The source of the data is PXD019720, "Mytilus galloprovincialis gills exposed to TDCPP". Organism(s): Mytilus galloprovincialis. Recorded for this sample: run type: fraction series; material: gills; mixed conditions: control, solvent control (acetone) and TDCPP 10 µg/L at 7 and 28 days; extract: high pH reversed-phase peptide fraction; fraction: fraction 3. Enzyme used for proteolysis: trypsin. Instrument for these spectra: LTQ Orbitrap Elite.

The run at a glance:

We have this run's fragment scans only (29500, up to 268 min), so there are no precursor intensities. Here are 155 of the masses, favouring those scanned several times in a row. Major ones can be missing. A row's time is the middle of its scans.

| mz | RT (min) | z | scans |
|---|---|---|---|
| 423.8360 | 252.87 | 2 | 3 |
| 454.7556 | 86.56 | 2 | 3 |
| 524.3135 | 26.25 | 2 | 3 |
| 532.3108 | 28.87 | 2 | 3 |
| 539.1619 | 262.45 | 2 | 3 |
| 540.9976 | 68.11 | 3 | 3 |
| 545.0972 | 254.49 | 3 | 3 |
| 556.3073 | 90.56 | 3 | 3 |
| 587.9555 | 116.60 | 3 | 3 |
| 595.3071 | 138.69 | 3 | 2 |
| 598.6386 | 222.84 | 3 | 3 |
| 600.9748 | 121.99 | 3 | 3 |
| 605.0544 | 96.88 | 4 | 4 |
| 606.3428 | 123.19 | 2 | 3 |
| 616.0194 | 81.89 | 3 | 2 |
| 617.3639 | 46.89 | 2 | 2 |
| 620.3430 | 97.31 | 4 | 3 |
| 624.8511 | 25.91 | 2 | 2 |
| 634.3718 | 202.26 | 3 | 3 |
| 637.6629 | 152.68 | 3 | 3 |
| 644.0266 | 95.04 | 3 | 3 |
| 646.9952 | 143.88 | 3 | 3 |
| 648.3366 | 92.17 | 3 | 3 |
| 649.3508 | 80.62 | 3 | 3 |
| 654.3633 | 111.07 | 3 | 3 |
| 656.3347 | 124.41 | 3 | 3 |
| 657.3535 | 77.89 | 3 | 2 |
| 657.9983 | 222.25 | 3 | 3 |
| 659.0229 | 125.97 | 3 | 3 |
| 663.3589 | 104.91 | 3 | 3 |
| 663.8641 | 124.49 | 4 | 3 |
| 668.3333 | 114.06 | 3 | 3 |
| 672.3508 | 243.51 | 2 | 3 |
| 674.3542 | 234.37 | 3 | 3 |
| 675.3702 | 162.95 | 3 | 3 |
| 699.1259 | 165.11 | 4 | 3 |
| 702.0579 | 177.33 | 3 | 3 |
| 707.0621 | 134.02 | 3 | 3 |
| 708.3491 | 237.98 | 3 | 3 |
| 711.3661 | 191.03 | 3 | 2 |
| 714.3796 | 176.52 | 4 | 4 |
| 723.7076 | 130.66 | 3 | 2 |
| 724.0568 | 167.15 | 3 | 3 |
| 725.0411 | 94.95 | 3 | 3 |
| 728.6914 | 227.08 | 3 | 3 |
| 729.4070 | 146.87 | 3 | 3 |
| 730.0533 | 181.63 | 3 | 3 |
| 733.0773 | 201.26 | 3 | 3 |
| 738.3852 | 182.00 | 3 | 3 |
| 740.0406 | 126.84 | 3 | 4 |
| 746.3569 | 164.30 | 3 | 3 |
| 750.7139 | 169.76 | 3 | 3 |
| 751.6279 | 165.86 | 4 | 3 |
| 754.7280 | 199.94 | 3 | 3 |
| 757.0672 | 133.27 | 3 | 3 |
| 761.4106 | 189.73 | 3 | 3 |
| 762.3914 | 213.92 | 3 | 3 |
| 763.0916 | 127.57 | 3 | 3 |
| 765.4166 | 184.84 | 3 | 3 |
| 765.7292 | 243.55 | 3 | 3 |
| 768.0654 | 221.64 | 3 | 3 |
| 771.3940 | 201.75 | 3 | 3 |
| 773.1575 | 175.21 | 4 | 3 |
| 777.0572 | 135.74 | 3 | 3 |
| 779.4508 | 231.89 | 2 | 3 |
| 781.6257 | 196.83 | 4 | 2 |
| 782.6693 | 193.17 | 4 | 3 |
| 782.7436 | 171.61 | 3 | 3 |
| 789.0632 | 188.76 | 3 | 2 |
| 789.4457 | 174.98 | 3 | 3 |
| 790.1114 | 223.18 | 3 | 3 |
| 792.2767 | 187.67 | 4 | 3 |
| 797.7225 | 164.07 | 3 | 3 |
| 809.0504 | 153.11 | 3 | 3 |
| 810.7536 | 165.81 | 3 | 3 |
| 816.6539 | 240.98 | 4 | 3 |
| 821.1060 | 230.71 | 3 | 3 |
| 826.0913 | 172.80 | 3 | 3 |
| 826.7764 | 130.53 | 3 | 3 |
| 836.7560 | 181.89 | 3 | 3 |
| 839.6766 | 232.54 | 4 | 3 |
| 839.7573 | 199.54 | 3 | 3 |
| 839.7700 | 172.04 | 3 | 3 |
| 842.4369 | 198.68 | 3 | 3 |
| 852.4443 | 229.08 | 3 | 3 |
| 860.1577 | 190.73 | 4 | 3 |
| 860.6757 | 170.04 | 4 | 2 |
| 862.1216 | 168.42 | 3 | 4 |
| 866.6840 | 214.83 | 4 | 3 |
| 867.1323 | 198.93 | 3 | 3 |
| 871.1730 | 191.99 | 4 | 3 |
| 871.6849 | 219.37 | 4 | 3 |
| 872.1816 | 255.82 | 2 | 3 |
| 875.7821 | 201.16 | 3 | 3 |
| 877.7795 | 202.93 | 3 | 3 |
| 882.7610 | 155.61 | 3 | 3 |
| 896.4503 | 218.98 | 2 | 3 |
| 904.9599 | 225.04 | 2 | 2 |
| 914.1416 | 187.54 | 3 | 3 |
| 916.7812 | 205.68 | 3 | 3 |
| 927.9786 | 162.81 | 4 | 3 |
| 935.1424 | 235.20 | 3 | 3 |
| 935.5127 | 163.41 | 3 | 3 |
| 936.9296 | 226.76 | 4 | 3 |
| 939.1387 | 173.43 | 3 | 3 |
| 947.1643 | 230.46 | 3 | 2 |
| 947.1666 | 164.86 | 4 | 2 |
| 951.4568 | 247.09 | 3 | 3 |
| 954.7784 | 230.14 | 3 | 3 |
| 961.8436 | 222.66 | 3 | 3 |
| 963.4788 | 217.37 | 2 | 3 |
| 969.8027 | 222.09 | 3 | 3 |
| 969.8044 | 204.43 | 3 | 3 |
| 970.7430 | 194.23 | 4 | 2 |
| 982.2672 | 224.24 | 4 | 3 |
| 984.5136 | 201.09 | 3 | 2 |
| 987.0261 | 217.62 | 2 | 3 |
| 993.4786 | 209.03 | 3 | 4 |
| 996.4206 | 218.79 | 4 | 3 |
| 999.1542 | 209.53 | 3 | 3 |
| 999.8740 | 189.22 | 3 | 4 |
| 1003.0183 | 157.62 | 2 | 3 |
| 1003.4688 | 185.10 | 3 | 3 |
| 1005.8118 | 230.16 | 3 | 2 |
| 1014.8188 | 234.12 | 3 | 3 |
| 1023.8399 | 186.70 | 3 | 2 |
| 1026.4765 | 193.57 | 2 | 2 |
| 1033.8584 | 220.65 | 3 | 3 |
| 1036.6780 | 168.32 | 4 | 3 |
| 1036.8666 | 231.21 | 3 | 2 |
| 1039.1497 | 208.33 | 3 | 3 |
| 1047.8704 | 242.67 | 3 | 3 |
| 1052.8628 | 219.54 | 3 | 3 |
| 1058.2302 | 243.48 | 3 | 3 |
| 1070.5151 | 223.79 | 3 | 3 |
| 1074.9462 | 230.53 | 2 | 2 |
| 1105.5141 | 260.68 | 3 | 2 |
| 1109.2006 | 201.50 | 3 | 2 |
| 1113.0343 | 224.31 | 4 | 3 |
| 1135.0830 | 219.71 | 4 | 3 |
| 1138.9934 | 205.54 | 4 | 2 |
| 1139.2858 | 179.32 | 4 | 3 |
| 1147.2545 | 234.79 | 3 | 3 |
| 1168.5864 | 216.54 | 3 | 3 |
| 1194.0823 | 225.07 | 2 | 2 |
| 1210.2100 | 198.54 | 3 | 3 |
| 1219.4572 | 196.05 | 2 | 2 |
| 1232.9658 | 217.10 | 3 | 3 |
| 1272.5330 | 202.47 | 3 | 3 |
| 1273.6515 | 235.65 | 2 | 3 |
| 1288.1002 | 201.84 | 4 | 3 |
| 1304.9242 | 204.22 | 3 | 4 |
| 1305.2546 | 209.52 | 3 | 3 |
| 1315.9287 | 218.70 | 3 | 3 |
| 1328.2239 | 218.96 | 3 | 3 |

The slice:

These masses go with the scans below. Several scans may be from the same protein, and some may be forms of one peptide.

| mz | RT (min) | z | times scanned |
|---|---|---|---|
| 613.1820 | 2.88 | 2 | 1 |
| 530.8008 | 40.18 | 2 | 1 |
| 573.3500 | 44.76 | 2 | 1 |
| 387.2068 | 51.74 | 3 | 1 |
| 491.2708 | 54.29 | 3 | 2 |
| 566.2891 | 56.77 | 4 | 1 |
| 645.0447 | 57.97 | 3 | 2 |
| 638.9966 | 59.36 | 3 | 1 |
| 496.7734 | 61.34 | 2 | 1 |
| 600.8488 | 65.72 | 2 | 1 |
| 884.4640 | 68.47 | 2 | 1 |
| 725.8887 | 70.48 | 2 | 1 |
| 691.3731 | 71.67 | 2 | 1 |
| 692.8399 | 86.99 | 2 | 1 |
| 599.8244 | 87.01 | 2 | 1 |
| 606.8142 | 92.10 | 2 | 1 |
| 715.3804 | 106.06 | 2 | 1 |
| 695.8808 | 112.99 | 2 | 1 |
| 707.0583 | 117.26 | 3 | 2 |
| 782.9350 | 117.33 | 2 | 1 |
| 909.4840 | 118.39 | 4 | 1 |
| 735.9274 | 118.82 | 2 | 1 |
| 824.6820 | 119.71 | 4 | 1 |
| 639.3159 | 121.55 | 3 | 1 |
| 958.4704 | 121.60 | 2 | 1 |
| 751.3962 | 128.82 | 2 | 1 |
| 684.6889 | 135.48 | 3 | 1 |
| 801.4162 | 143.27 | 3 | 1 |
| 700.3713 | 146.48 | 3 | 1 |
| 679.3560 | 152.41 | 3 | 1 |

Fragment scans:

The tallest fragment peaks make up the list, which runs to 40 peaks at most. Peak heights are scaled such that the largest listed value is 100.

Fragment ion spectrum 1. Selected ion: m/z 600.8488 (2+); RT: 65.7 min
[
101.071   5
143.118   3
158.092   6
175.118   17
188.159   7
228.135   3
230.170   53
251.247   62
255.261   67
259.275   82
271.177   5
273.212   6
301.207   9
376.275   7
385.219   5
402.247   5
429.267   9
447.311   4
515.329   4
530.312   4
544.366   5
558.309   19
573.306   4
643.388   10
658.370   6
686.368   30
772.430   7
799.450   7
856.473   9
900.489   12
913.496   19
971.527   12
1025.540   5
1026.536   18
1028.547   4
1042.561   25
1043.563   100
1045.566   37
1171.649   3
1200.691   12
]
Likeliest peptide: [TMT6plex]-AQEQLGGIR
Reliability: almost certain, 99%
From: Centriolin (MGAL_10B019106, A0A8B6DEI8)
Matched peaks:
m/z 175.118: y1 +R
m/z 402.247: y4 +GGI
m/z 515.329: y5 +L
m/z 643.388: y6 +Q
m/z 772.430: y7 +E
m/z 900.489: y8 +Q
m/z 301.207: b1 +[TMT6plex]-A
m/z 429.267: b2 +Q
m/z 558.309: b3 +E
m/z 686.368: b4 +Q
m/z 799.450: b5 +L
m/z 856.473: b6 +G
m/z 913.496: b7 +G
m/z 158.092: y1-17
m/z 271.177: y2-17
m/z 385.219: y4-17
m/z 273.212: a1
m/z 530.312: a3
m/z 658.370: a4
m/z 1200.691: precursor
m/z 228.135: internal LGG
m/z 101.071: imm Q
m/z 230.170: whole tag

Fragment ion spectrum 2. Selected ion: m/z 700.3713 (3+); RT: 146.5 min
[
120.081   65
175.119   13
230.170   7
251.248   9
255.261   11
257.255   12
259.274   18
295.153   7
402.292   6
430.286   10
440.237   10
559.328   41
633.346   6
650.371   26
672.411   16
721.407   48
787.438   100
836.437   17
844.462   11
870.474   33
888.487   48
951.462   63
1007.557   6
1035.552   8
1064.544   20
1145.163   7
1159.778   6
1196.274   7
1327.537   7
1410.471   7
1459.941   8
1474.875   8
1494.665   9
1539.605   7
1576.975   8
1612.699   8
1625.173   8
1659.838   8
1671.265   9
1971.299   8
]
Likeliest peptide: [TMT6plex]-TVELDTFLN[Deamidated]DAPIQHR
Reliability: almost certain, 99%
From: Actin-modulator (MGAL_10B002664, A0A8B6D0L8)
Matched peaks:
m/z 175.119: y1 +R
m/z 440.237: y3 +QH
m/z 650.371: y5 +PI
m/z 721.407: y6 +A
m/z 836.437: y7 +D
m/z 951.462: y8 +N[Deamidated]
m/z 1064.544: y9 +L
m/z 430.286: b2 +[TMT6plex]-TV
m/z 559.328: b3 +E
m/z 672.411: b4 +L
m/z 787.438: b5 +D
m/z 888.487: b6 +T
m/z 1035.552: b7 +F
m/z 295.153: y2-17
m/z 633.346: y5-17
m/z 870.474: b6-18
m/z 402.292: a2
m/z 1007.557: a7
m/z 120.081: imm F
m/z 230.170: whole tag

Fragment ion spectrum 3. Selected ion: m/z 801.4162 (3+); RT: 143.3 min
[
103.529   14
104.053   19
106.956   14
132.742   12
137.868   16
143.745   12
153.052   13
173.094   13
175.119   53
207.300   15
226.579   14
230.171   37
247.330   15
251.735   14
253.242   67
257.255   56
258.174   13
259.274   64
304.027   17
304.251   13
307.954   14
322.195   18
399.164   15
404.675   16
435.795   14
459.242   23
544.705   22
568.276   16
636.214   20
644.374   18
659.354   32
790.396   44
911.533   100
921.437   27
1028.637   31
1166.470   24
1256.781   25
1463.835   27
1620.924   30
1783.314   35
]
Likeliest peptide: [TMT6plex]-NDVTMMVGEERPGIGGELLR
Reliability: highly likely, 90%
From: EF-hand domain-containing family member C2 (MGAL_10B086786, A0A8B6FB46)
Matched peaks:
m/z 175.119: y1 +R
m/z 644.374: y6
m/z 911.533: y9 +PGI
m/z 459.242: b2 +[TMT6plex]-ND
m/z 659.354: b4 +VT
m/z 790.396: b5 +M
m/z 921.437: b6 +M
m/z 104.053: imm M
m/z 230.171: whole tag

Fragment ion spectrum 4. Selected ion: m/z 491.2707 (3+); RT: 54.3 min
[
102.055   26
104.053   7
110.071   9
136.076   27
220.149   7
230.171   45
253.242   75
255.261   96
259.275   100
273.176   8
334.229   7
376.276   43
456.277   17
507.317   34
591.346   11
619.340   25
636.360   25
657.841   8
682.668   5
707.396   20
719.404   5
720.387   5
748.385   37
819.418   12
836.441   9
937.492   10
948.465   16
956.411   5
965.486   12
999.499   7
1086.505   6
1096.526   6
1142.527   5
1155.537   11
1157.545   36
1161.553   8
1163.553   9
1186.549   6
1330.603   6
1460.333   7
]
Likeliest peptide: [TMT6plex]-SRYEAEMK[TMT6plex]
Reliability: almost certain, 99%
From: High mobility group protein B1 (MGAL_10B077304, A0A8B6H1K1)
Matched peaks:
m/z 376.276: y1 +K[TMT6plex]
m/z 507.317: y2 +M
m/z 707.396: y4 +AE
m/z 999.499: y6 +YE
m/z 636.360: b3 +[TMT6plex]-SRY
m/z 836.441: b5 +EA
m/z 965.486: b6 +E
m/z 1096.526: b7 +M
m/z 456.277: b2-17
m/z 619.340: b3-17
m/z 748.385: b4-17
m/z 819.418: b5-17
m/z 948.465: b6-17
m/z 937.492: a6
m/z 102.055: imm E
m/z 104.053: imm M
m/z 136.076: imm Y
m/z 230.171: whole tag

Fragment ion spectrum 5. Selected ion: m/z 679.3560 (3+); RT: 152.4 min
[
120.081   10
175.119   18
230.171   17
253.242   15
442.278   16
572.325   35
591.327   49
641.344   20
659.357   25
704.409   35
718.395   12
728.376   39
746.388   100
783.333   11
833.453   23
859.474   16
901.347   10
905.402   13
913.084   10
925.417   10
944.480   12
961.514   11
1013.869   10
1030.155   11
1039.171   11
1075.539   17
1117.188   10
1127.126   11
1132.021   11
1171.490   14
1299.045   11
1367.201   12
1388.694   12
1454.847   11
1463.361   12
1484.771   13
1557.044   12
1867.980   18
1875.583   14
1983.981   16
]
Likeliest peptide: [TMT6plex]-QVDSSLTDQEIMTLAR
Reliability: almost certain, 99%
From: EF-hand domain-containing family member C2 (MGAL_10B086786, A0A8B6FB46)
Matched peaks:
m/z 175.119: y1 +R
m/z 591.327: y5
m/z 704.409: y6 +I
m/z 833.453: y7 +E
m/z 961.514: y8 +Q
m/z 572.325: b3 +[TMT6plex]-QVD
m/z 659.357: b4 +S
m/z 746.388: b5 +S
m/z 859.474: b6 +L
m/z 1075.539: b8 +TD
m/z 442.278: y4-18
m/z 944.480: y8-17
m/z 641.344: b4-18
m/z 728.376: b5-18
m/z 718.395: a5
m/z 230.171: whole tag

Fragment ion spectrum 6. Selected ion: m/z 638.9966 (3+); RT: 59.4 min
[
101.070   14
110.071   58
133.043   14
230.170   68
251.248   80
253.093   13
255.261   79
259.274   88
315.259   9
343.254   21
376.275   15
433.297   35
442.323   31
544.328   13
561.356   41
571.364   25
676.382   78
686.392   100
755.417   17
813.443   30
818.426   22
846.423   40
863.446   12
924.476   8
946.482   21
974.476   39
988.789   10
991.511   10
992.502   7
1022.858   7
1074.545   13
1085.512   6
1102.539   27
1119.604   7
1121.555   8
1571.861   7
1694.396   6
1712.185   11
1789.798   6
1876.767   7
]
Likeliest peptide: [TMT6plex]-LVEDC[Carbamidomethyl]QQHDQGK[TMT6plex]
Reliability: almost certain, 99%
From: EF-hand domain-containing family member C2 (MGAL_10B086786, A0A8B6FB46)
Matched peaks:
m/z 376.275: y1 +K[TMT6plex]
m/z 433.297: y2 +G
m/z 561.356: y3 +Q
m/z 676.382: y4 +D
m/z 813.443: y5 +H
m/z 343.254: b1 +[TMT6plex]-L
m/z 442.323: b2 +V
m/z 571.364: b3 +E
m/z 686.392: b4 +D
m/z 846.423: b5 +C[Carbamidomethyl]
m/z 974.476: b6 +Q
m/z 1102.539: b7 +Q
m/z 544.328: y3-17
m/z 924.476: y6-17
m/z 1085.512: b7-17
m/z 315.259: a1
m/z 818.426: a5
m/z 946.482: a6
m/z 1074.545: a7
m/z 253.093: internal HD
m/z 101.070: imm Q
m/z 110.071: imm H
m/z 133.043: imm C(cam)
m/z 230.170: whole tag

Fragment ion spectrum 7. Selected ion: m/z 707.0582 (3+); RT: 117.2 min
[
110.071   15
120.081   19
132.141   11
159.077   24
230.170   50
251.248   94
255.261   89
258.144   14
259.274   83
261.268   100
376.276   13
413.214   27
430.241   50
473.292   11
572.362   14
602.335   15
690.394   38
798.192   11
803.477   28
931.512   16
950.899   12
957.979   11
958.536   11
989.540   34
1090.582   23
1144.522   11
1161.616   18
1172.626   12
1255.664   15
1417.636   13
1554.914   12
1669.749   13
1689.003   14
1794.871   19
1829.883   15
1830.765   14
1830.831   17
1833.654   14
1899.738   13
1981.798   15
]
Likeliest peptide: TGVVK[TMT6plex]DEATGELFIPASR
Reliability: highly likely, 90%
From: Partner of Y14 and mago (MGAL_10B008683, A0A8B6GZU1)
Matched peaks:
m/z 430.241: y4
m/z 690.394: y6 +FI
m/z 803.477: y7 +L
m/z 989.540: y9 +GE
m/z 1090.582: y10 +T
m/z 1161.616: y11 +A
m/z 931.512: y15^2
m/z 159.077: b2 +TG
m/z 258.144: b3 +V
m/z 958.536: b7
m/z 413.214: y4-17
m/z 572.362: internal VK[TMT6plex]D
m/z 602.335: internal K[TMT6plex]DE
m/z 120.081: imm F
m/z 230.170: whole tag

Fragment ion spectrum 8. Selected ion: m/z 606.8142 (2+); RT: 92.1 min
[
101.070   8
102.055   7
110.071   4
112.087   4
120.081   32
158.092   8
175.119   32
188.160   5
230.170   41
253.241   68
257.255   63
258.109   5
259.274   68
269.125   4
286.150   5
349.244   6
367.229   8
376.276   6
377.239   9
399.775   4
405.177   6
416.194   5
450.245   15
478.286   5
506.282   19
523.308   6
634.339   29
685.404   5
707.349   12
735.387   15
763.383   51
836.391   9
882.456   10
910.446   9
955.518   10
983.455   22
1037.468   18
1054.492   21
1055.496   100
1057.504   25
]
Likeliest peptide: [TMT6plex]-FEQEFQR
Reliability: almost certain, 99%
From: Afadin (MGAL_10B075849, A0A8B6HJJ4)
Matched peaks:
m/z 175.119: y1 +R
m/z 450.245: y3 +FQ
m/z 707.349: y5 +QE
m/z 836.391: y6 +E
m/z 377.239: b1 +[TMT6plex]-F
m/z 506.282: b2 +E
m/z 634.339: b3 +Q
m/z 763.383: b4 +E
m/z 910.446: b5 +F
m/z 158.092: y1-17
m/z 286.150: y2-17
m/z 349.244: a1
m/z 478.286: a2
m/z 735.387: a4
m/z 882.456: a5
m/z 405.177: internal QEF
m/z 101.070: imm Q
m/z 102.055: imm E
m/z 112.087: imm R-17
m/z 120.081: imm F
m/z 230.170: whole tag

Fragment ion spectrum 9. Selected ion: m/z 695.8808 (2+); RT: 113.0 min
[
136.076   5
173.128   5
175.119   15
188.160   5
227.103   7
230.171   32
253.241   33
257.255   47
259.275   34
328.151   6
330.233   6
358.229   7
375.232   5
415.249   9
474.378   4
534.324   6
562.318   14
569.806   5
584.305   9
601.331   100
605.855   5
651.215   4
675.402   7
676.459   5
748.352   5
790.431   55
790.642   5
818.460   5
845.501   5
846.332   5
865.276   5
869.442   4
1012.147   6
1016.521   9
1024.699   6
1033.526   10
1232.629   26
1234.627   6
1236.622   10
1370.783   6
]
Likeliest peptide: [TMT6plex]-QGFLDPETVR
Reliability: almost certain, 99%
From: a variant or close relative of EF-hand domain-containing family member C2 (MGAL_10B086786, A0A8B6FB46)
Matched peaks:
m/z 175.119: y1 +R
m/z 375.232: y3 +TV
m/z 601.331: y5 +PE
m/z 1033.526: y9
m/z 358.229: b1 +[TMT6plex]-Q
m/z 415.249: b2 +G
m/z 562.318: b3 +F
m/z 675.402: b4 +L
m/z 790.431: b5 +D
m/z 1016.521: b7 +PE
m/z 584.305: y5-17
m/z 330.233: a1
m/z 534.324: a3
m/z 227.103: internal PE
m/z 328.151: internal PET
m/z 230.171: whole tag

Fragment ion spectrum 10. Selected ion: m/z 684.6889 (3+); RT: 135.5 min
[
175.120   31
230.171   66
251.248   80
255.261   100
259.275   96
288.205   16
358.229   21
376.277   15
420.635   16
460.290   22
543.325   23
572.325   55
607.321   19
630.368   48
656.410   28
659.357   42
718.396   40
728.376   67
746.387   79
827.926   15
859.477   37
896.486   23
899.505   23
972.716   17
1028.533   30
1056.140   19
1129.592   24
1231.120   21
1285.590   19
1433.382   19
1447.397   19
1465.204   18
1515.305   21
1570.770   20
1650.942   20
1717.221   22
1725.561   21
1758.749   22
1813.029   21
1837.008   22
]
Relative to scan 5, the neutral mass is about 16.00 Da heavier. The peaks in common include scan 5's b3, b4, b5, b6 and y1. Shifted by that mass: that scan's y5 to 607.321.
Likeliest peptide: [TMT6plex]-QVDSSLTDQEIM[Oxidation]TLAR
Reliability: almost certain, 99%
From: EF-hand domain-containing family member C2 (MGAL_10B086786, A0A8B6FB46)
Matched peaks:
m/z 175.120: y1 +R
m/z 460.290: y4 +TLA
m/z 607.321: y5 +M[Oxidation]
m/z 358.229: b1 +[TMT6plex]-Q
m/z 572.325: b3 +VD
m/z 659.357: b4 +S
m/z 746.387: b5 +S
m/z 859.477: b6 +L
m/z 543.325: y5-64
m/z 656.410: y6-64
m/z 1028.533: y9-64
m/z 1129.592: y10-64
m/z 728.376: b5-18
m/z 718.396: a5
m/z 230.171: whole tag

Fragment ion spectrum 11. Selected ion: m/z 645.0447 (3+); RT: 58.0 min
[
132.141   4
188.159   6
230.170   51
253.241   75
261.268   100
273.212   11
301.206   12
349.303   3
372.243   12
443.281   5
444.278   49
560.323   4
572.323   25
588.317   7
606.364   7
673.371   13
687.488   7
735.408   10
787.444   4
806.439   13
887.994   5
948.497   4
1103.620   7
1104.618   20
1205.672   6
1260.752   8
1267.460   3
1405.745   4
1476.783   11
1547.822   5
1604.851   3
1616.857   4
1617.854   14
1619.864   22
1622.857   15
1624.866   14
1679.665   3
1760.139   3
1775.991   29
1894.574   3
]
Likeliest peptide: [TMT6plex]-AAAETPK[TMT6plex]AEK[TMT6plex]TE
Reliability: almost certain, 99%
From: Histone H1/5 (MGAL_10B007301, A0A8B6ETA9)
Matched peaks:
m/z 606.364: y3 +K[TMT6plex]TE
m/z 735.408: y4 +E
m/z 806.439: y5 +A
m/z 1260.752: y7 +PK[TMT6plex]
m/z 301.206: b1 +[TMT6plex]-A
m/z 372.243: b2 +A
m/z 443.281: b3 +A
m/z 572.323: b4 +E
m/z 673.371: b5 +T
m/z 273.212: a1
m/z 230.170: whole tag

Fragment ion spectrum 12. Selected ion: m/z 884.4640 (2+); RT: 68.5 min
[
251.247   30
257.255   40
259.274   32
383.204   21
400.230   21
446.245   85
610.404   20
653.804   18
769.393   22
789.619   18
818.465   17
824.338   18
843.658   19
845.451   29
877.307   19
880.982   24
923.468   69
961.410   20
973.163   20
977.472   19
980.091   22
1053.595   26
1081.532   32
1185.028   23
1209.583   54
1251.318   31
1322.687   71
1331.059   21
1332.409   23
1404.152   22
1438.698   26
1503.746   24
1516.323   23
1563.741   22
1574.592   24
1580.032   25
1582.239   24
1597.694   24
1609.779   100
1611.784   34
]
Likeliest peptide: [TMT6plex]-TDIGASAPGSGPQPQR
Reliability: highly likely, 90%
From: Uncharacterized protein (MGAL_10B020945, A0A8B6FME8)
Matched peaks:
m/z 400.230: y3 +PQR
m/z 769.393: y7
m/z 923.468: y9 +PG
m/z 1081.532: y11 +SA
m/z 1209.583: y13 +GA
m/z 1322.687: y14 +I
m/z 446.245: b2 +[TMT6plex]-TD
m/z 845.451: b7
m/z 383.204: y3-17
m/z 977.472: y10-17

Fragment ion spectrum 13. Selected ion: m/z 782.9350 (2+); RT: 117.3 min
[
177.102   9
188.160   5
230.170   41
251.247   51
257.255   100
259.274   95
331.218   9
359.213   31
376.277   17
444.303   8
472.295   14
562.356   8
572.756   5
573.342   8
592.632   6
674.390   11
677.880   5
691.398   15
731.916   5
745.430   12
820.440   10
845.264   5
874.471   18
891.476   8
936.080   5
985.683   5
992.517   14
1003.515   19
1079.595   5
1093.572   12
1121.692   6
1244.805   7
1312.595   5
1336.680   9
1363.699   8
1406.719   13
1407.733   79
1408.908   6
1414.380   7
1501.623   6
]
Likeliest peptide: [TMT6plex]-EITTAEEWK[TMT6plex]
Reliability: almost certain, 99%
From: Uncharacterized protein (MGAL_10B074844, A0A8B6DVE6)
Matched peaks:
m/z 376.277: y1 +K[TMT6plex]
m/z 562.356: y2 +W
m/z 691.398: y3 +E
m/z 820.440: y4 +E
m/z 891.476: y5 +A
m/z 992.517: y6 +T
m/z 1093.572: y7 +T
m/z 359.213: b1 +[TMT6plex]-E
m/z 472.295: b2 +I
m/z 573.342: b3 +T
m/z 674.390: b4 +T
m/z 745.430: b5 +A
m/z 874.471: b6 +E
m/z 1003.515: b7 +E
m/z 331.218: a1
m/z 444.303: a2
m/z 230.170: whole tag

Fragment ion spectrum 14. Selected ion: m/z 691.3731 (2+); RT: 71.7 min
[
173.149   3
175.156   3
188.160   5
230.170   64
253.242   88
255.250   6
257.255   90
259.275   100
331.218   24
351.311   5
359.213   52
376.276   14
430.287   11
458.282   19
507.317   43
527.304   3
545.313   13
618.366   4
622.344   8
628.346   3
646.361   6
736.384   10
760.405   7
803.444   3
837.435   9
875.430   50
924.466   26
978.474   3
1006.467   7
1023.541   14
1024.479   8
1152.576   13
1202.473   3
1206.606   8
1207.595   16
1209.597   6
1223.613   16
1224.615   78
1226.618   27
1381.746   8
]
Likeliest peptide: [TMT6plex]-EVSTNDMK[TMT6plex]
Reliability: almost certain, 99%
From: Small ribosomal subunit protein eS1 (MGAL_10B057105, A0A8B6CX88)
Matched peaks:
m/z 376.276: y1 +K[TMT6plex]
m/z 507.317: y2 +M
m/z 622.344: y3 +D
m/z 736.384: y4 +N
m/z 837.435: y5 +T
m/z 924.466: y6 +S
m/z 1023.541: y7 +V
m/z 359.213: b1 +[TMT6plex]-E
m/z 458.282: b2 +V
m/z 545.313: b3 +S
m/z 646.361: b4 +T
m/z 760.405: b5 +N
m/z 875.430: b6 +D
m/z 1006.467: b7 +M
m/z 527.304: b3-18
m/z 628.346: b4-18
m/z 331.218: a1
m/z 430.287: a2
m/z 618.366: a4
m/z 978.474: a7
m/z 1381.746: precursor
m/z 230.170: whole tag

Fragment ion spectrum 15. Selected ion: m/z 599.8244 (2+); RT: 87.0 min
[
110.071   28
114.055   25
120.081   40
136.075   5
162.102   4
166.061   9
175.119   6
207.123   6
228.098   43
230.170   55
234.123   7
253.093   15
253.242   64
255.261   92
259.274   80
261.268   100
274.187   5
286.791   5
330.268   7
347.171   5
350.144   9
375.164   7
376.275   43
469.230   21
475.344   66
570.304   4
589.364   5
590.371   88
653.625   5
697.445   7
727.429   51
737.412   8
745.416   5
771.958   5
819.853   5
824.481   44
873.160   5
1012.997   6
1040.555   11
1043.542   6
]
Likeliest peptide: [Acetyl]-ANFPHDVK[TMT6plex]
Reliability: almost certain, 99%
From: Uncharacterized protein (MGAL_10B037672, A0A8B6HSG2)
Matched peaks:
m/z 376.275: y1 +K[TMT6plex]
m/z 475.344: y2 +V
m/z 590.371: y3 +D
m/z 727.429: y4 +H
m/z 824.481: y5 +P
m/z 114.055: b1 +[Acetyl]-A
m/z 228.098: b2 +N
m/z 375.164: b3 +F
m/z 347.171: a3
m/z 253.093: internal HD
m/z 350.144: internal PHD
m/z 110.071: imm H
m/z 120.081: imm F
m/z 230.170: whole tag

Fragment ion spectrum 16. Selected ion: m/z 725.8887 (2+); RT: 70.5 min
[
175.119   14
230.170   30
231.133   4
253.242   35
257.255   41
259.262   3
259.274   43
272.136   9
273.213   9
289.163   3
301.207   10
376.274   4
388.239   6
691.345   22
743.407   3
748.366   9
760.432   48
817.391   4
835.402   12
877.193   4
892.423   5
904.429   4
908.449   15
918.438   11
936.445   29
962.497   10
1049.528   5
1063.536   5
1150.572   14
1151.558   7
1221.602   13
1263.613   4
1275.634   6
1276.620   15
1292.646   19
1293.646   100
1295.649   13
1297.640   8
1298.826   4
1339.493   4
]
Likeliest peptide: [TMT6plex]-ASTSDGSTILNR
Reliability: almost certain, 99%
From: COP9 signalosome complex subunit 4 (MGAL_10B001516, A0A8B6CLS4)
Matched peaks:
m/z 175.119: y1 +R
m/z 289.163: y2 +N
m/z 760.432: y7
m/z 962.497: y9 +SD
m/z 1063.536: y10 +T
m/z 1150.572: y11 +S
m/z 301.207: b1 +[TMT6plex]-A
m/z 388.239: b2 +S
m/z 691.345: b5 +TSD
m/z 748.366: b6 +G
m/z 835.402: b7 +S
m/z 936.445: b8 +T
m/z 1049.528: b9 +I
m/z 272.136: y2-17
m/z 743.407: y7-17
m/z 817.391: b7-18
m/z 918.438: b8-18
m/z 273.213: a1
m/z 908.449: a8
m/z 230.170: whole tag

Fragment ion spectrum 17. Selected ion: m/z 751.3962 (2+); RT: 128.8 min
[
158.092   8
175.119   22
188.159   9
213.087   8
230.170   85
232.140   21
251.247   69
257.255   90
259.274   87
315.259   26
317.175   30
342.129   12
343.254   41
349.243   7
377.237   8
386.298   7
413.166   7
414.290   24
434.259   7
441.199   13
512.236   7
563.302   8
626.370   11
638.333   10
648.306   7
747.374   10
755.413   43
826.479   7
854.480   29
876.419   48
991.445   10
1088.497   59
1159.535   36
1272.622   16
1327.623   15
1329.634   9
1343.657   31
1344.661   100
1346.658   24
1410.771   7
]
Likeliest peptide: [TMT6plex]-LAPDEVWTEGR
Reliability: almost certain, 99%
From: Uncharacterized protein (MGAL_10B033860, A0A8B6GG87)
Matched peaks:
m/z 175.119: y1 +R
m/z 232.140: y2 +G
m/z 648.306: y5 +WTE
m/z 747.374: y6 +V
m/z 876.419: y7 +E
m/z 991.445: y8 +D
m/z 1088.497: y9 +P
m/z 1159.535: y10 +A
m/z 343.254: b1 +[TMT6plex]-L
m/z 414.290: b2 +A
m/z 626.370: b4 +PD
m/z 755.413: b5 +E
m/z 854.480: b6 +V
m/z 158.092: y1-17
m/z 315.259: a1
m/z 386.298: a2
m/z 342.129: internal PDE
m/z 413.166: internal APDE
m/z 441.199: internal PDEV
m/z 230.170: whole tag

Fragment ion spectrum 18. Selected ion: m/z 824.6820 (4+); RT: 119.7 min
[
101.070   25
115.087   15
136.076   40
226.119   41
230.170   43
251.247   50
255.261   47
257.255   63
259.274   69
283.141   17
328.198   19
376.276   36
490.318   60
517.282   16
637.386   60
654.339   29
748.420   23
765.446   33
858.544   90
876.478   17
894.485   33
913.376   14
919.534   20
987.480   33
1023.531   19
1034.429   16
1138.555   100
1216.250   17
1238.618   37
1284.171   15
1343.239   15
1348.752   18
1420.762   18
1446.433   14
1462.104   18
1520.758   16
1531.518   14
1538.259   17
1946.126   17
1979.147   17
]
Likeliest peptide: [TMT6plex]-K[TMT6plex]VGDPYETATQQGPQVDEEQFNK[TMT6plex]
Reliability: highly likely, 90%
From: aldehyde dehydrogenase (NAD(+)) (MGAL_10B092380B, A0A8B6DV58)
Matched peaks:
m/z 376.276: y1 +K[TMT6plex]
m/z 490.318: y2 +N
m/z 637.386: y3 +F
m/z 765.446: y4 +Q
m/z 894.485: y5 +E
m/z 1023.531: y6 +E
m/z 1138.555: y7 +D
m/z 858.544: b4
m/z 1348.752: b8
m/z 748.420: y4-17
m/z 876.478: y5-18
m/z 226.119: internal PQ
m/z 283.141: internal QGP
m/z 101.070: imm Q
m/z 136.076: imm Y
m/z 230.170: whole tag

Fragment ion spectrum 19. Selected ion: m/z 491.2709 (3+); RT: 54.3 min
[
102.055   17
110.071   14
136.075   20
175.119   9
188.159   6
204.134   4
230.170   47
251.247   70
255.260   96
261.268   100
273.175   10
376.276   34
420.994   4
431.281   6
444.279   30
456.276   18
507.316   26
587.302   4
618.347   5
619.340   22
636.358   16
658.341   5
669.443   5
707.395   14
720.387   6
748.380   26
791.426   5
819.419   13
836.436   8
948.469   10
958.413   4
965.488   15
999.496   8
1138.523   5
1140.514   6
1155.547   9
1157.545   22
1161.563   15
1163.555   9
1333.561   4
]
Same precursor as scan 4 and at about the same time. Shared peaks include that scan's b6, y1, y2, y4 and y6.
Likeliest peptide: [TMT6plex]-SRYEAEMK[TMT6plex]
Reliability: almost certain, 99%
From: High mobility group protein B1 (MGAL_10B077304, A0A8B6H1K1)
Matched peaks:
m/z 376.276: y1 +K[TMT6plex]
m/z 507.316: y2 +M
m/z 707.395: y4 +AE
m/z 999.496: y6 +YE
m/z 965.488: b6
m/z 618.347: y3-18
m/z 456.276: b2-17
m/z 619.340: b3-17
m/z 748.380: b4-17
m/z 819.419: b5-17
m/z 948.469: b6-17
m/z 102.055: imm E
m/z 136.075: imm Y
m/z 230.170: whole tag

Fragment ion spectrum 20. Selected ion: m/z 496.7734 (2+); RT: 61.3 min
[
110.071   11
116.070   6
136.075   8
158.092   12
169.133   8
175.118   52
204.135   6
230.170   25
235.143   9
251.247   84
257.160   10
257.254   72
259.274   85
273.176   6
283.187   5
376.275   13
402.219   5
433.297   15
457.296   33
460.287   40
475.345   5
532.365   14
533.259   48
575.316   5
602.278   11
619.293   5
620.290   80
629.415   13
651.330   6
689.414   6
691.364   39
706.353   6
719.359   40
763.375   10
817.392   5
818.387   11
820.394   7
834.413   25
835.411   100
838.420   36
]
Likeliest peptide: [TMT6plex]-GMDSVVR
Reliability: almost certain, 99%
From: isocitrate dehydrogenase (NADP(+)) (MGAL_10B082744, A0A8B6C864)
Matched peaks:
m/z 175.118: y1 +R
m/z 460.287: y4 +SVV
m/z 575.316: y5 +D
m/z 706.353: y6 +M
m/z 533.259: b3 +[TMT6plex]-GMD
m/z 620.290: b4 +S
m/z 719.359: b5 +V
m/z 158.092: y1-17
m/z 257.160: y2-17
m/z 602.278: b4-18
m/z 691.364: a5
m/z 230.170: whole tag

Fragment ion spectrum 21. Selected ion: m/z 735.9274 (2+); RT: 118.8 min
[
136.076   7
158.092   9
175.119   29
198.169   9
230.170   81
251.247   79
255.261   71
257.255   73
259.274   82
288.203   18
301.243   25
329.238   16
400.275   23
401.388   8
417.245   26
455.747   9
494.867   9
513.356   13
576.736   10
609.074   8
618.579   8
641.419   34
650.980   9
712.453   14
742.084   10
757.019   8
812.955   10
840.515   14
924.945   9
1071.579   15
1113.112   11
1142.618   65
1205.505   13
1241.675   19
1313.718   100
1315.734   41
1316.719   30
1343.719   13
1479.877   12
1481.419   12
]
Likeliest peptide: [TMT6plex]-VALQAQVDELR
Reliability: almost certain, 99%
From: Type II protein arginine methyltransferase (MGAL_10B092795, A0A8B6BMR9)
Matched peaks:
m/z 175.119: y1 +R
m/z 288.203: y2 +L
m/z 417.245: y3 +E
m/z 1071.579: y9
m/z 1142.618: y10 +A
m/z 329.238: b1 +[TMT6plex]-V
m/z 400.275: b2 +A
m/z 513.356: b3 +L
m/z 641.419: b4 +Q
m/z 712.453: b5 +A
m/z 840.515: b6 +Q
m/z 158.092: y1-17
m/z 301.243: a1
m/z 230.170: whole tag

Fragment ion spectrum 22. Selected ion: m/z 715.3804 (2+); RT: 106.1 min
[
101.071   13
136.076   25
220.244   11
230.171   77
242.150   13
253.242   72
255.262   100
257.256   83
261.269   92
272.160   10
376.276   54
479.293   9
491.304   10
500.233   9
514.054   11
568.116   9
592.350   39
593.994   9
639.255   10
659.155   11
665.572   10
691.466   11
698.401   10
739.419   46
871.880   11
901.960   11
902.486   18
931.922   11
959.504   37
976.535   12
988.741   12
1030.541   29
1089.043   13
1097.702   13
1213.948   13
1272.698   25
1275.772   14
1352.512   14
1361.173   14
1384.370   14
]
Likeliest peptide: SALQAGYFTDK[TMT6plex]
Reliability: almost certain, 99%
From: Cilia-and flagella-associated protein 96 (MGAL_10B017616, A0A8B6EGF0)
Matched peaks:
m/z 376.276: y1 +K[TMT6plex]
m/z 491.304: y2 +D
m/z 592.350: y3 +T
m/z 739.419: y4 +F
m/z 902.486: y5 +Y
m/z 959.504: y6 +G
m/z 1030.541: y7 +A
m/z 272.160: b3 +SAL
m/z 101.071: imm Q
m/z 136.076: imm Y
m/z 230.171: whole tag

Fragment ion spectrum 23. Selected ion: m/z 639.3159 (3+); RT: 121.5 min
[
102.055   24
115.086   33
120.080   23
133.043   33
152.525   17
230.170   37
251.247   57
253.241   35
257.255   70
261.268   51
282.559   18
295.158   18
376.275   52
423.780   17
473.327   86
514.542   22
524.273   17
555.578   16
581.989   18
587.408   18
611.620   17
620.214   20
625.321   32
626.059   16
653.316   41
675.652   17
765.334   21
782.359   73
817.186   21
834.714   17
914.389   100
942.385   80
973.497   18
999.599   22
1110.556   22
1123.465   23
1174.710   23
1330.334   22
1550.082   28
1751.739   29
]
Likeliest peptide: [TMT6plex]-YMEEC[Carbamidomethyl]PQEFPK[TMT6plex]
Reliability: almost certain, 99%
From: EF-hand domain-containing family member C2 (MGAL_10B086786, A0A8B6FB46)
Matched peaks:
m/z 376.275: y1 +K[TMT6plex]
m/z 473.327: y2 +P
m/z 524.273: b2 +[TMT6plex]-YM
m/z 653.316: b3 +E
m/z 782.359: b4 +E
m/z 942.385: b5 +C[Carbamidomethyl]
m/z 625.321: a3
m/z 914.389: a5
m/z 102.055: imm E
m/z 120.080: imm F
m/z 133.043: imm C(cam)
m/z 230.170: whole tag

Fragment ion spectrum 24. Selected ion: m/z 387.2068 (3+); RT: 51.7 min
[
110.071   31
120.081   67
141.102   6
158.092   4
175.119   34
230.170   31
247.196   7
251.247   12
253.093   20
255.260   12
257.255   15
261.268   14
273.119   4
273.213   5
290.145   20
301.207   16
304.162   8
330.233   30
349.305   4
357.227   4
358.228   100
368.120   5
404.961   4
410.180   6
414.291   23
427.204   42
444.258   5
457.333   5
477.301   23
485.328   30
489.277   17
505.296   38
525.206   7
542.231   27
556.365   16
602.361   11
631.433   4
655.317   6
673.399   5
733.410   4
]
Likeliest peptide: [TMT6plex]-QFLDHDR
Reliability: almost certain, 99%
From: EF-hand domain-containing family member C2 (MGAL_10B086786, A0A8B6FB46)
Matched peaks:
m/z 175.119: y1 +R
m/z 290.145: y2 +D
m/z 427.204: y3 +H
m/z 542.231: y4 +D
m/z 655.317: y5 +L
m/z 358.228: b1 +[TMT6plex]-Q
m/z 505.296: b2 +F
m/z 733.410: b4 +LD
m/z 158.092: y1-17
m/z 273.119: y2-17
m/z 410.180: y3-17
m/z 525.206: y4-17
m/z 330.233: a1
m/z 477.301: a2
m/z 253.093: internal DH
m/z 368.120: internal DHD
m/z 110.071: imm H
m/z 120.081: imm F
m/z 230.170: whole tag

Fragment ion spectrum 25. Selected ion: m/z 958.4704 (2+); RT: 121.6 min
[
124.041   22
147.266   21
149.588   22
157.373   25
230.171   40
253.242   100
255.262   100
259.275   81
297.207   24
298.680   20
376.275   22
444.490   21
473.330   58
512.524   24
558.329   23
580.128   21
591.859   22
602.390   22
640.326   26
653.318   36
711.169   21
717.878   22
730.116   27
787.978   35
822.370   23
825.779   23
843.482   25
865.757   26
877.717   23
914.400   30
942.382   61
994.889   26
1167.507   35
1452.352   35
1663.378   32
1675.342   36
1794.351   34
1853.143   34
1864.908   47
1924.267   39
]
The same neutral mass as scan 23, in a different charge state and at about the same time. Shared peaks include that scan's b3, b5, y1 and y2.
Likeliest peptide: [TMT6plex]-YMEEC[Carbamidomethyl]PQEFPK[TMT6plex]
Reliability: almost certain, 98%
From: EF-hand domain-containing family member C2 (MGAL_10B086786, A0A8B6FB46)
Matched peaks:
m/z 376.275: y1 +K[TMT6plex]
m/z 473.330: y2 +P
m/z 653.318: b3 +[TMT6plex]-YME
m/z 942.382: b5 +EC[Carbamidomethyl]
m/z 1167.507: b7 +PQ
m/z 602.390: y3-18
m/z 914.400: a5
m/z 230.171: whole tag

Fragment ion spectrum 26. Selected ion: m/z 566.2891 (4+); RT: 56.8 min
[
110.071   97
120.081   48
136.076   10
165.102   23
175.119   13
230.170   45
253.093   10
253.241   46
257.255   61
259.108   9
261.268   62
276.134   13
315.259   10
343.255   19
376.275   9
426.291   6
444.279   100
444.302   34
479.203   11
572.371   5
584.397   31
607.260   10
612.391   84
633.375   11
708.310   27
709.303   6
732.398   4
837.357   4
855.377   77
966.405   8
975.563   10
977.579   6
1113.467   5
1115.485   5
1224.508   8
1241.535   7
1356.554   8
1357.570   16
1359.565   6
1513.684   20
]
Likeliest peptide: [TMT6plex]-ITPAHDQNDYEC[Carbamidomethyl]GK[TMT6plex]R
Reliability: highly likely, 90%
From: valine--tRNA ligase (MGAL_10B045421, A0A8B6H0F3)
Matched peaks:
m/z 175.119: y1 +R
m/z 343.255: b1 +[TMT6plex]-I
m/z 444.302: b2 +T
m/z 612.391: b4 +PA
m/z 572.371: y3-17
m/z 732.398: y4-17
m/z 426.291: b2-18
m/z 315.259: a1
m/z 584.397: a4
m/z 110.071: imm H
m/z 136.076: imm Y
m/z 230.170: whole tag

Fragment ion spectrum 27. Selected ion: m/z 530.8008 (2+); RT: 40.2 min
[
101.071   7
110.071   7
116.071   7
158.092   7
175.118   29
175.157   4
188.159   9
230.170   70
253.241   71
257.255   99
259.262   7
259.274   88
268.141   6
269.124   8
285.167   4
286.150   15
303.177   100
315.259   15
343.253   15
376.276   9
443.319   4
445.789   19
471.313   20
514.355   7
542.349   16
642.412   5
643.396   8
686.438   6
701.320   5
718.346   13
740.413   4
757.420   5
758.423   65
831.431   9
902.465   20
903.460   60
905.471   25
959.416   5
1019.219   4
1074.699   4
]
Likeliest peptide: [TMT6plex]-LQATDQR
Reliability: almost certain, 99%
From: Afadin (MGAL_10B075849, A0A8B6HJJ4)
Matched peaks:
m/z 175.118: y1 +R
m/z 303.177: y2 +Q
m/z 718.346: y6
m/z 343.253: b1 +[TMT6plex]-L
m/z 471.313: b2 +Q
m/z 542.349: b3 +A
m/z 643.396: b4 +T
m/z 758.423: b5 +D
m/z 158.092: y1-17
m/z 285.167: y2-18
m/z 286.150: y2-17
m/z 701.320: y6-17
m/z 740.413: b5-18
m/z 315.259: a1
m/z 443.319: a2
m/z 514.355: a3
m/z 101.071: imm Q
m/z 230.170: whole tag

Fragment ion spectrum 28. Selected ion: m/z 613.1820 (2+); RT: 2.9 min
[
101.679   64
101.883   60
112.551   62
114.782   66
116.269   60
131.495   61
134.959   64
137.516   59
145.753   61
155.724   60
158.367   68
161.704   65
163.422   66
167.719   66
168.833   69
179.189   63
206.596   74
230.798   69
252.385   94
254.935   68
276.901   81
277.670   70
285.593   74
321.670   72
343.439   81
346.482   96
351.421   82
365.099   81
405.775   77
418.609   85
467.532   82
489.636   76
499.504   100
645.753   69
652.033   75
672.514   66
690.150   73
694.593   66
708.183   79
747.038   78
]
Likeliest peptide: unknown

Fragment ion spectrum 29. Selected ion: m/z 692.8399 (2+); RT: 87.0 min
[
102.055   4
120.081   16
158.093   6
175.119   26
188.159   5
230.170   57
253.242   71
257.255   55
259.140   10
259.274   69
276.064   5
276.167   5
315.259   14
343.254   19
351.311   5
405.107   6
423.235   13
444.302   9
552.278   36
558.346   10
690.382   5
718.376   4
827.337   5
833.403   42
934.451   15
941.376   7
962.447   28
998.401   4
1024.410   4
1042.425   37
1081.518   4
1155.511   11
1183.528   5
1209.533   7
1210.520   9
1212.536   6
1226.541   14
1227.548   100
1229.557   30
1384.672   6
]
Likeliest peptide: [TMT6plex]-ITNC[Carbamidomethyl]DEFTR
Reliability: almost certain, 99%
From: EF-hand domain-containing family member C2 (MGAL_10B086786, A0A8B6FB46)
Matched peaks:
m/z 175.119: y1 +R
m/z 276.167: y2 +T
m/z 423.235: y3 +F
m/z 552.278: y4 +E
m/z 827.337: y6 +C[Carbamidomethyl]D
m/z 941.376: y7 +N
m/z 1042.425: y8 +T
m/z 343.254: b1 +[TMT6plex]-I
m/z 444.302: b2 +T
m/z 558.346: b3 +N
m/z 718.376: b4 +C[Carbamidomethyl]
m/z 833.403: b5 +D
m/z 962.447: b6 +E
m/z 158.093: y1-17
m/z 259.140: y2-17
m/z 1024.410: y8-18
m/z 315.259: a1
m/z 690.382: a4
m/z 934.451: a6
m/z 1384.672: precursor
m/z 405.107: internal C[Carbamidomethyl]DE
m/z 102.055: imm E
m/z 120.081: imm F
m/z 230.170: whole tag

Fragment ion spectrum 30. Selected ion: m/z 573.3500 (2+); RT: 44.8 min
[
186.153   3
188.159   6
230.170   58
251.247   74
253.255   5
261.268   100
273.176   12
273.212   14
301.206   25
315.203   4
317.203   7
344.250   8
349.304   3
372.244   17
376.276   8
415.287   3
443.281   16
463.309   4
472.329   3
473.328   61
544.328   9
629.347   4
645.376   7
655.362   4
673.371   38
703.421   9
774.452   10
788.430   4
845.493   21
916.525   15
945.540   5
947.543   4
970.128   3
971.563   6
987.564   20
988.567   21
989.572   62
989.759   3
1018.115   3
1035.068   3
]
Compared with scan 11, this peptide measures about 787.43 Da lighter. The peaks in common include that scan's b1, b2, b3 and b5. Moved by the same mass: that scan's y7 to 473.328 (y2 here).
Likeliest peptide: [TMT6plex]-AAAETPK[TMT6plex]
Reliability: highly likely, 90%
From: Histone H1/5 (MGAL_10B007301, A0A8B6ETA9)
Matched peaks:
m/z 376.276: y1 +K[TMT6plex]
m/z 473.328: y2 +P
m/z 703.421: y4 +ET
m/z 774.452: y5 +A
m/z 845.493: y6 +A
m/z 301.206: b1 +[TMT6plex]-A
m/z 372.244: b2 +A
m/z 443.281: b3 +A
m/z 673.371: b5 +ET
m/z 655.362: b5-18
m/z 273.212: a1
m/z 344.250: a2
m/z 415.287: a3
m/z 645.376: a5
m/z 230.170: whole tag

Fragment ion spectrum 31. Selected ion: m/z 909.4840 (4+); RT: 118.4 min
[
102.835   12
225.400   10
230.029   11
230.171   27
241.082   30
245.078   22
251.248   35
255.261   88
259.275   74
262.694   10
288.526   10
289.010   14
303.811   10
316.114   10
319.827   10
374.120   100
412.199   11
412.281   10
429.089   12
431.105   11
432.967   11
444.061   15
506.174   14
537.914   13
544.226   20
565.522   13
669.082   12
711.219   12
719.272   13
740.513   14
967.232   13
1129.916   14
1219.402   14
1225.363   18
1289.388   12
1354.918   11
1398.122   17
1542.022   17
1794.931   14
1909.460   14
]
Likeliest peptide: [Acetyl]-SEDAVAETMVDEPK[TMT6plex]SDEDVK[TMT6plex]PEK[TMT6plex]K[TMT6plex]
Reliability: about even, 60%
From: Histone H1/5 (MGAL_10B007301, A0A8B6ETA9), if the peptide is right
Matched peaks:
m/z 374.120: b3 +[Acetyl]-SED
m/z 544.226: b5 +AV
m/z 241.082: b2-18
m/z 230.171: whole tag

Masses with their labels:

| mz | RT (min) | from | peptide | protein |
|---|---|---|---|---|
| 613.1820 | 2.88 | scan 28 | unassigned | - |
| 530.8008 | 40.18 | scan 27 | [TMT6plex]-LQATDQR | Afadin (A0A8B6HJJ4) |
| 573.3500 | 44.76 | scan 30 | [TMT6plex]-AAAETPK[TMT6plex] | Histone H1/5 (A0A8B6ETA9) |
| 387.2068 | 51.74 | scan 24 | [TMT6plex]-QFLDHDR | EF-hand domain-containing family member C2 (A0A8B6FB46) |
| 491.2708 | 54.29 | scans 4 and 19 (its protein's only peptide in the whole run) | [TMT6plex]-SRYEAEMK[TMT6plex] | High mobility group protein B1 (A0A8B6H1K1) (rests on one peptide) |
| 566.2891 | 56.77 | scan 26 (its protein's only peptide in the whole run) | [TMT6plex]-ITPAHDQNDYEC[Carbamidomethyl]GK[TMT6plex]R | valine--tRNA ligase (A0A8B6H0F3) (rests on one peptide) |
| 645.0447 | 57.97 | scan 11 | [TMT6plex]-AAAETPK[TMT6plex]AEK[TMT6plex]TE | Histone H1/5 (A0A8B6ETA9) |
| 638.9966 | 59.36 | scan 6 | [TMT6plex]-LVEDC[Carbamidomethyl]QQHDQGK[TMT6plex] | EF-hand domain-containing family member C2 (A0A8B6FB46) |
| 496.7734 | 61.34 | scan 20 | [TMT6plex]-GMDSVVR | isocitrate dehydrogenase (NADP(+)) (A0A8B6C864) |
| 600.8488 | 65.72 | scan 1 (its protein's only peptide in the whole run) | [TMT6plex]-AQEQLGGIR | Centriolin (A0A8B6DEI8) (rests on one peptide) |
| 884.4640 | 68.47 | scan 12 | [TMT6plex]-TDIGASAPGSGPQPQR | Uncharacterized protein (A0A8B6FME8) |
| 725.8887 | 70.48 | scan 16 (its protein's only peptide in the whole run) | [TMT6plex]-ASTSDGSTILNR | COP9 signalosome complex subunit 4 (A0A8B6CLS4) (rests on one peptide) |
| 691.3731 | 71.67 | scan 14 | [TMT6plex]-EVSTNDMK[TMT6plex] | Small ribosomal subunit protein eS1 (A0A8B6CX88) |
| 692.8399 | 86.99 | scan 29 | [TMT6plex]-ITNC[Carbamidomethyl]DEFTR | EF-hand domain-containing family member C2 (A0A8B6FB46) |
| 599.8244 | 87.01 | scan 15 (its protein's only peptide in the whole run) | [Acetyl]-ANFPHDVK[TMT6plex] | Uncharacterized protein (A0A8B6HSG2) (rests on one peptide) |
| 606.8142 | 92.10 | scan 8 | [TMT6plex]-FEQEFQR | Afadin (A0A8B6HJJ4) |
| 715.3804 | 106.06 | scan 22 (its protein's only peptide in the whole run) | SALQAGYFTDK[TMT6plex] | Cilia-and flagella-associated protein 96 (A0A8B6EGF0) (rests on one peptide) |
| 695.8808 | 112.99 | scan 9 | [TMT6plex]-QGFLDPETVR | a variant or close relative of EF-hand domain-containing family member C2 (A0A8B6FB46) |
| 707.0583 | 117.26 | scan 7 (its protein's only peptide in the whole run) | TGVVK[TMT6plex]DEATGELFIPASR | Partner of Y14 and mago (A0A8B6GZU1) (rests on one peptide) |
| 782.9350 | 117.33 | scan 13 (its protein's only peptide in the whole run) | [TMT6plex]-EITTAEEWK[TMT6plex] | Uncharacterized protein (A0A8B6DVE6) (rests on one peptide) |
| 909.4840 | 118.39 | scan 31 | [Acetyl]-SEDAVAETMVDEPK[TMT6plex]SDEDVK[TMT6plex]PEK[TMT6plex]K[TMT6plex] (uncertain) | Histone H1/5 (A0A8B6ETA9), if the peptide is right |
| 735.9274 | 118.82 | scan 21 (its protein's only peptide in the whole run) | [TMT6plex]-VALQAQVDELR | Type II protein arginine methyltransferase (A0A8B6BMR9) (rests on one peptide) |
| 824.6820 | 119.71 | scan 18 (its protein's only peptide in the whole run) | [TMT6plex]-K[TMT6plex]VGDPYETATQQGPQVDEEQFNK[TMT6plex] | aldehyde dehydrogenase (NAD(+)) (A0A8B6DV58) (rests on one peptide) |
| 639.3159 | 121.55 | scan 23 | [TMT6plex]-YMEEC[Carbamidomethyl]PQEFPK[TMT6plex] | EF-hand domain-containing family member C2 (A0A8B6FB46) |
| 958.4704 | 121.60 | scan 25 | [TMT6plex]-YMEEC[Carbamidomethyl]PQEFPK[TMT6plex] | EF-hand domain-containing family member C2 (A0A8B6FB46) |
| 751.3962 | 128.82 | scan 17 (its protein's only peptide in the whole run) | [TMT6plex]-LAPDEVWTEGR | Uncharacterized protein (A0A8B6GG87) (rests on one peptide) |
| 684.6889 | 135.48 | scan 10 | [TMT6plex]-QVDSSLTDQEIM[Oxidation]TLAR | EF-hand domain-containing family member C2 (A0A8B6FB46) |
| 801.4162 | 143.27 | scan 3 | [TMT6plex]-NDVTMMVGEERPGIGGELLR | EF-hand domain-containing family member C2 (A0A8B6FB46) |
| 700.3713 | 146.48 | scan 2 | [TMT6plex]-TVELDTFLN[Deamidated]DAPIQHR | Actin-modulator (A0A8B6D0L8) |
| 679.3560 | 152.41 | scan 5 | [TMT6plex]-QVDSSLTDQEIMTLAR | EF-hand domain-containing family member C2 (A0A8B6FB46) |

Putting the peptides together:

- Scans 3, 5, 6, 9, 10, 23, 24, 25 and 29: 7 peptides of EF-hand domain-containing family member C2 (MGAL_10B086786, A0A8B6FB46) or of its close relatives.
- Scans 8 and 27: 2 peptides of Afadin (MGAL_10B075849, A0A8B6HJJ4). These scans cover residues 503-509 and 800-806 of its 1234 residues.
- Scans 11 and 30: 2 peptides of Histone H1/5 (MGAL_10B007301, A0A8B6ETA9). These scans cover residues 193-204 of its 204 residues. Scan 31 may belong here too.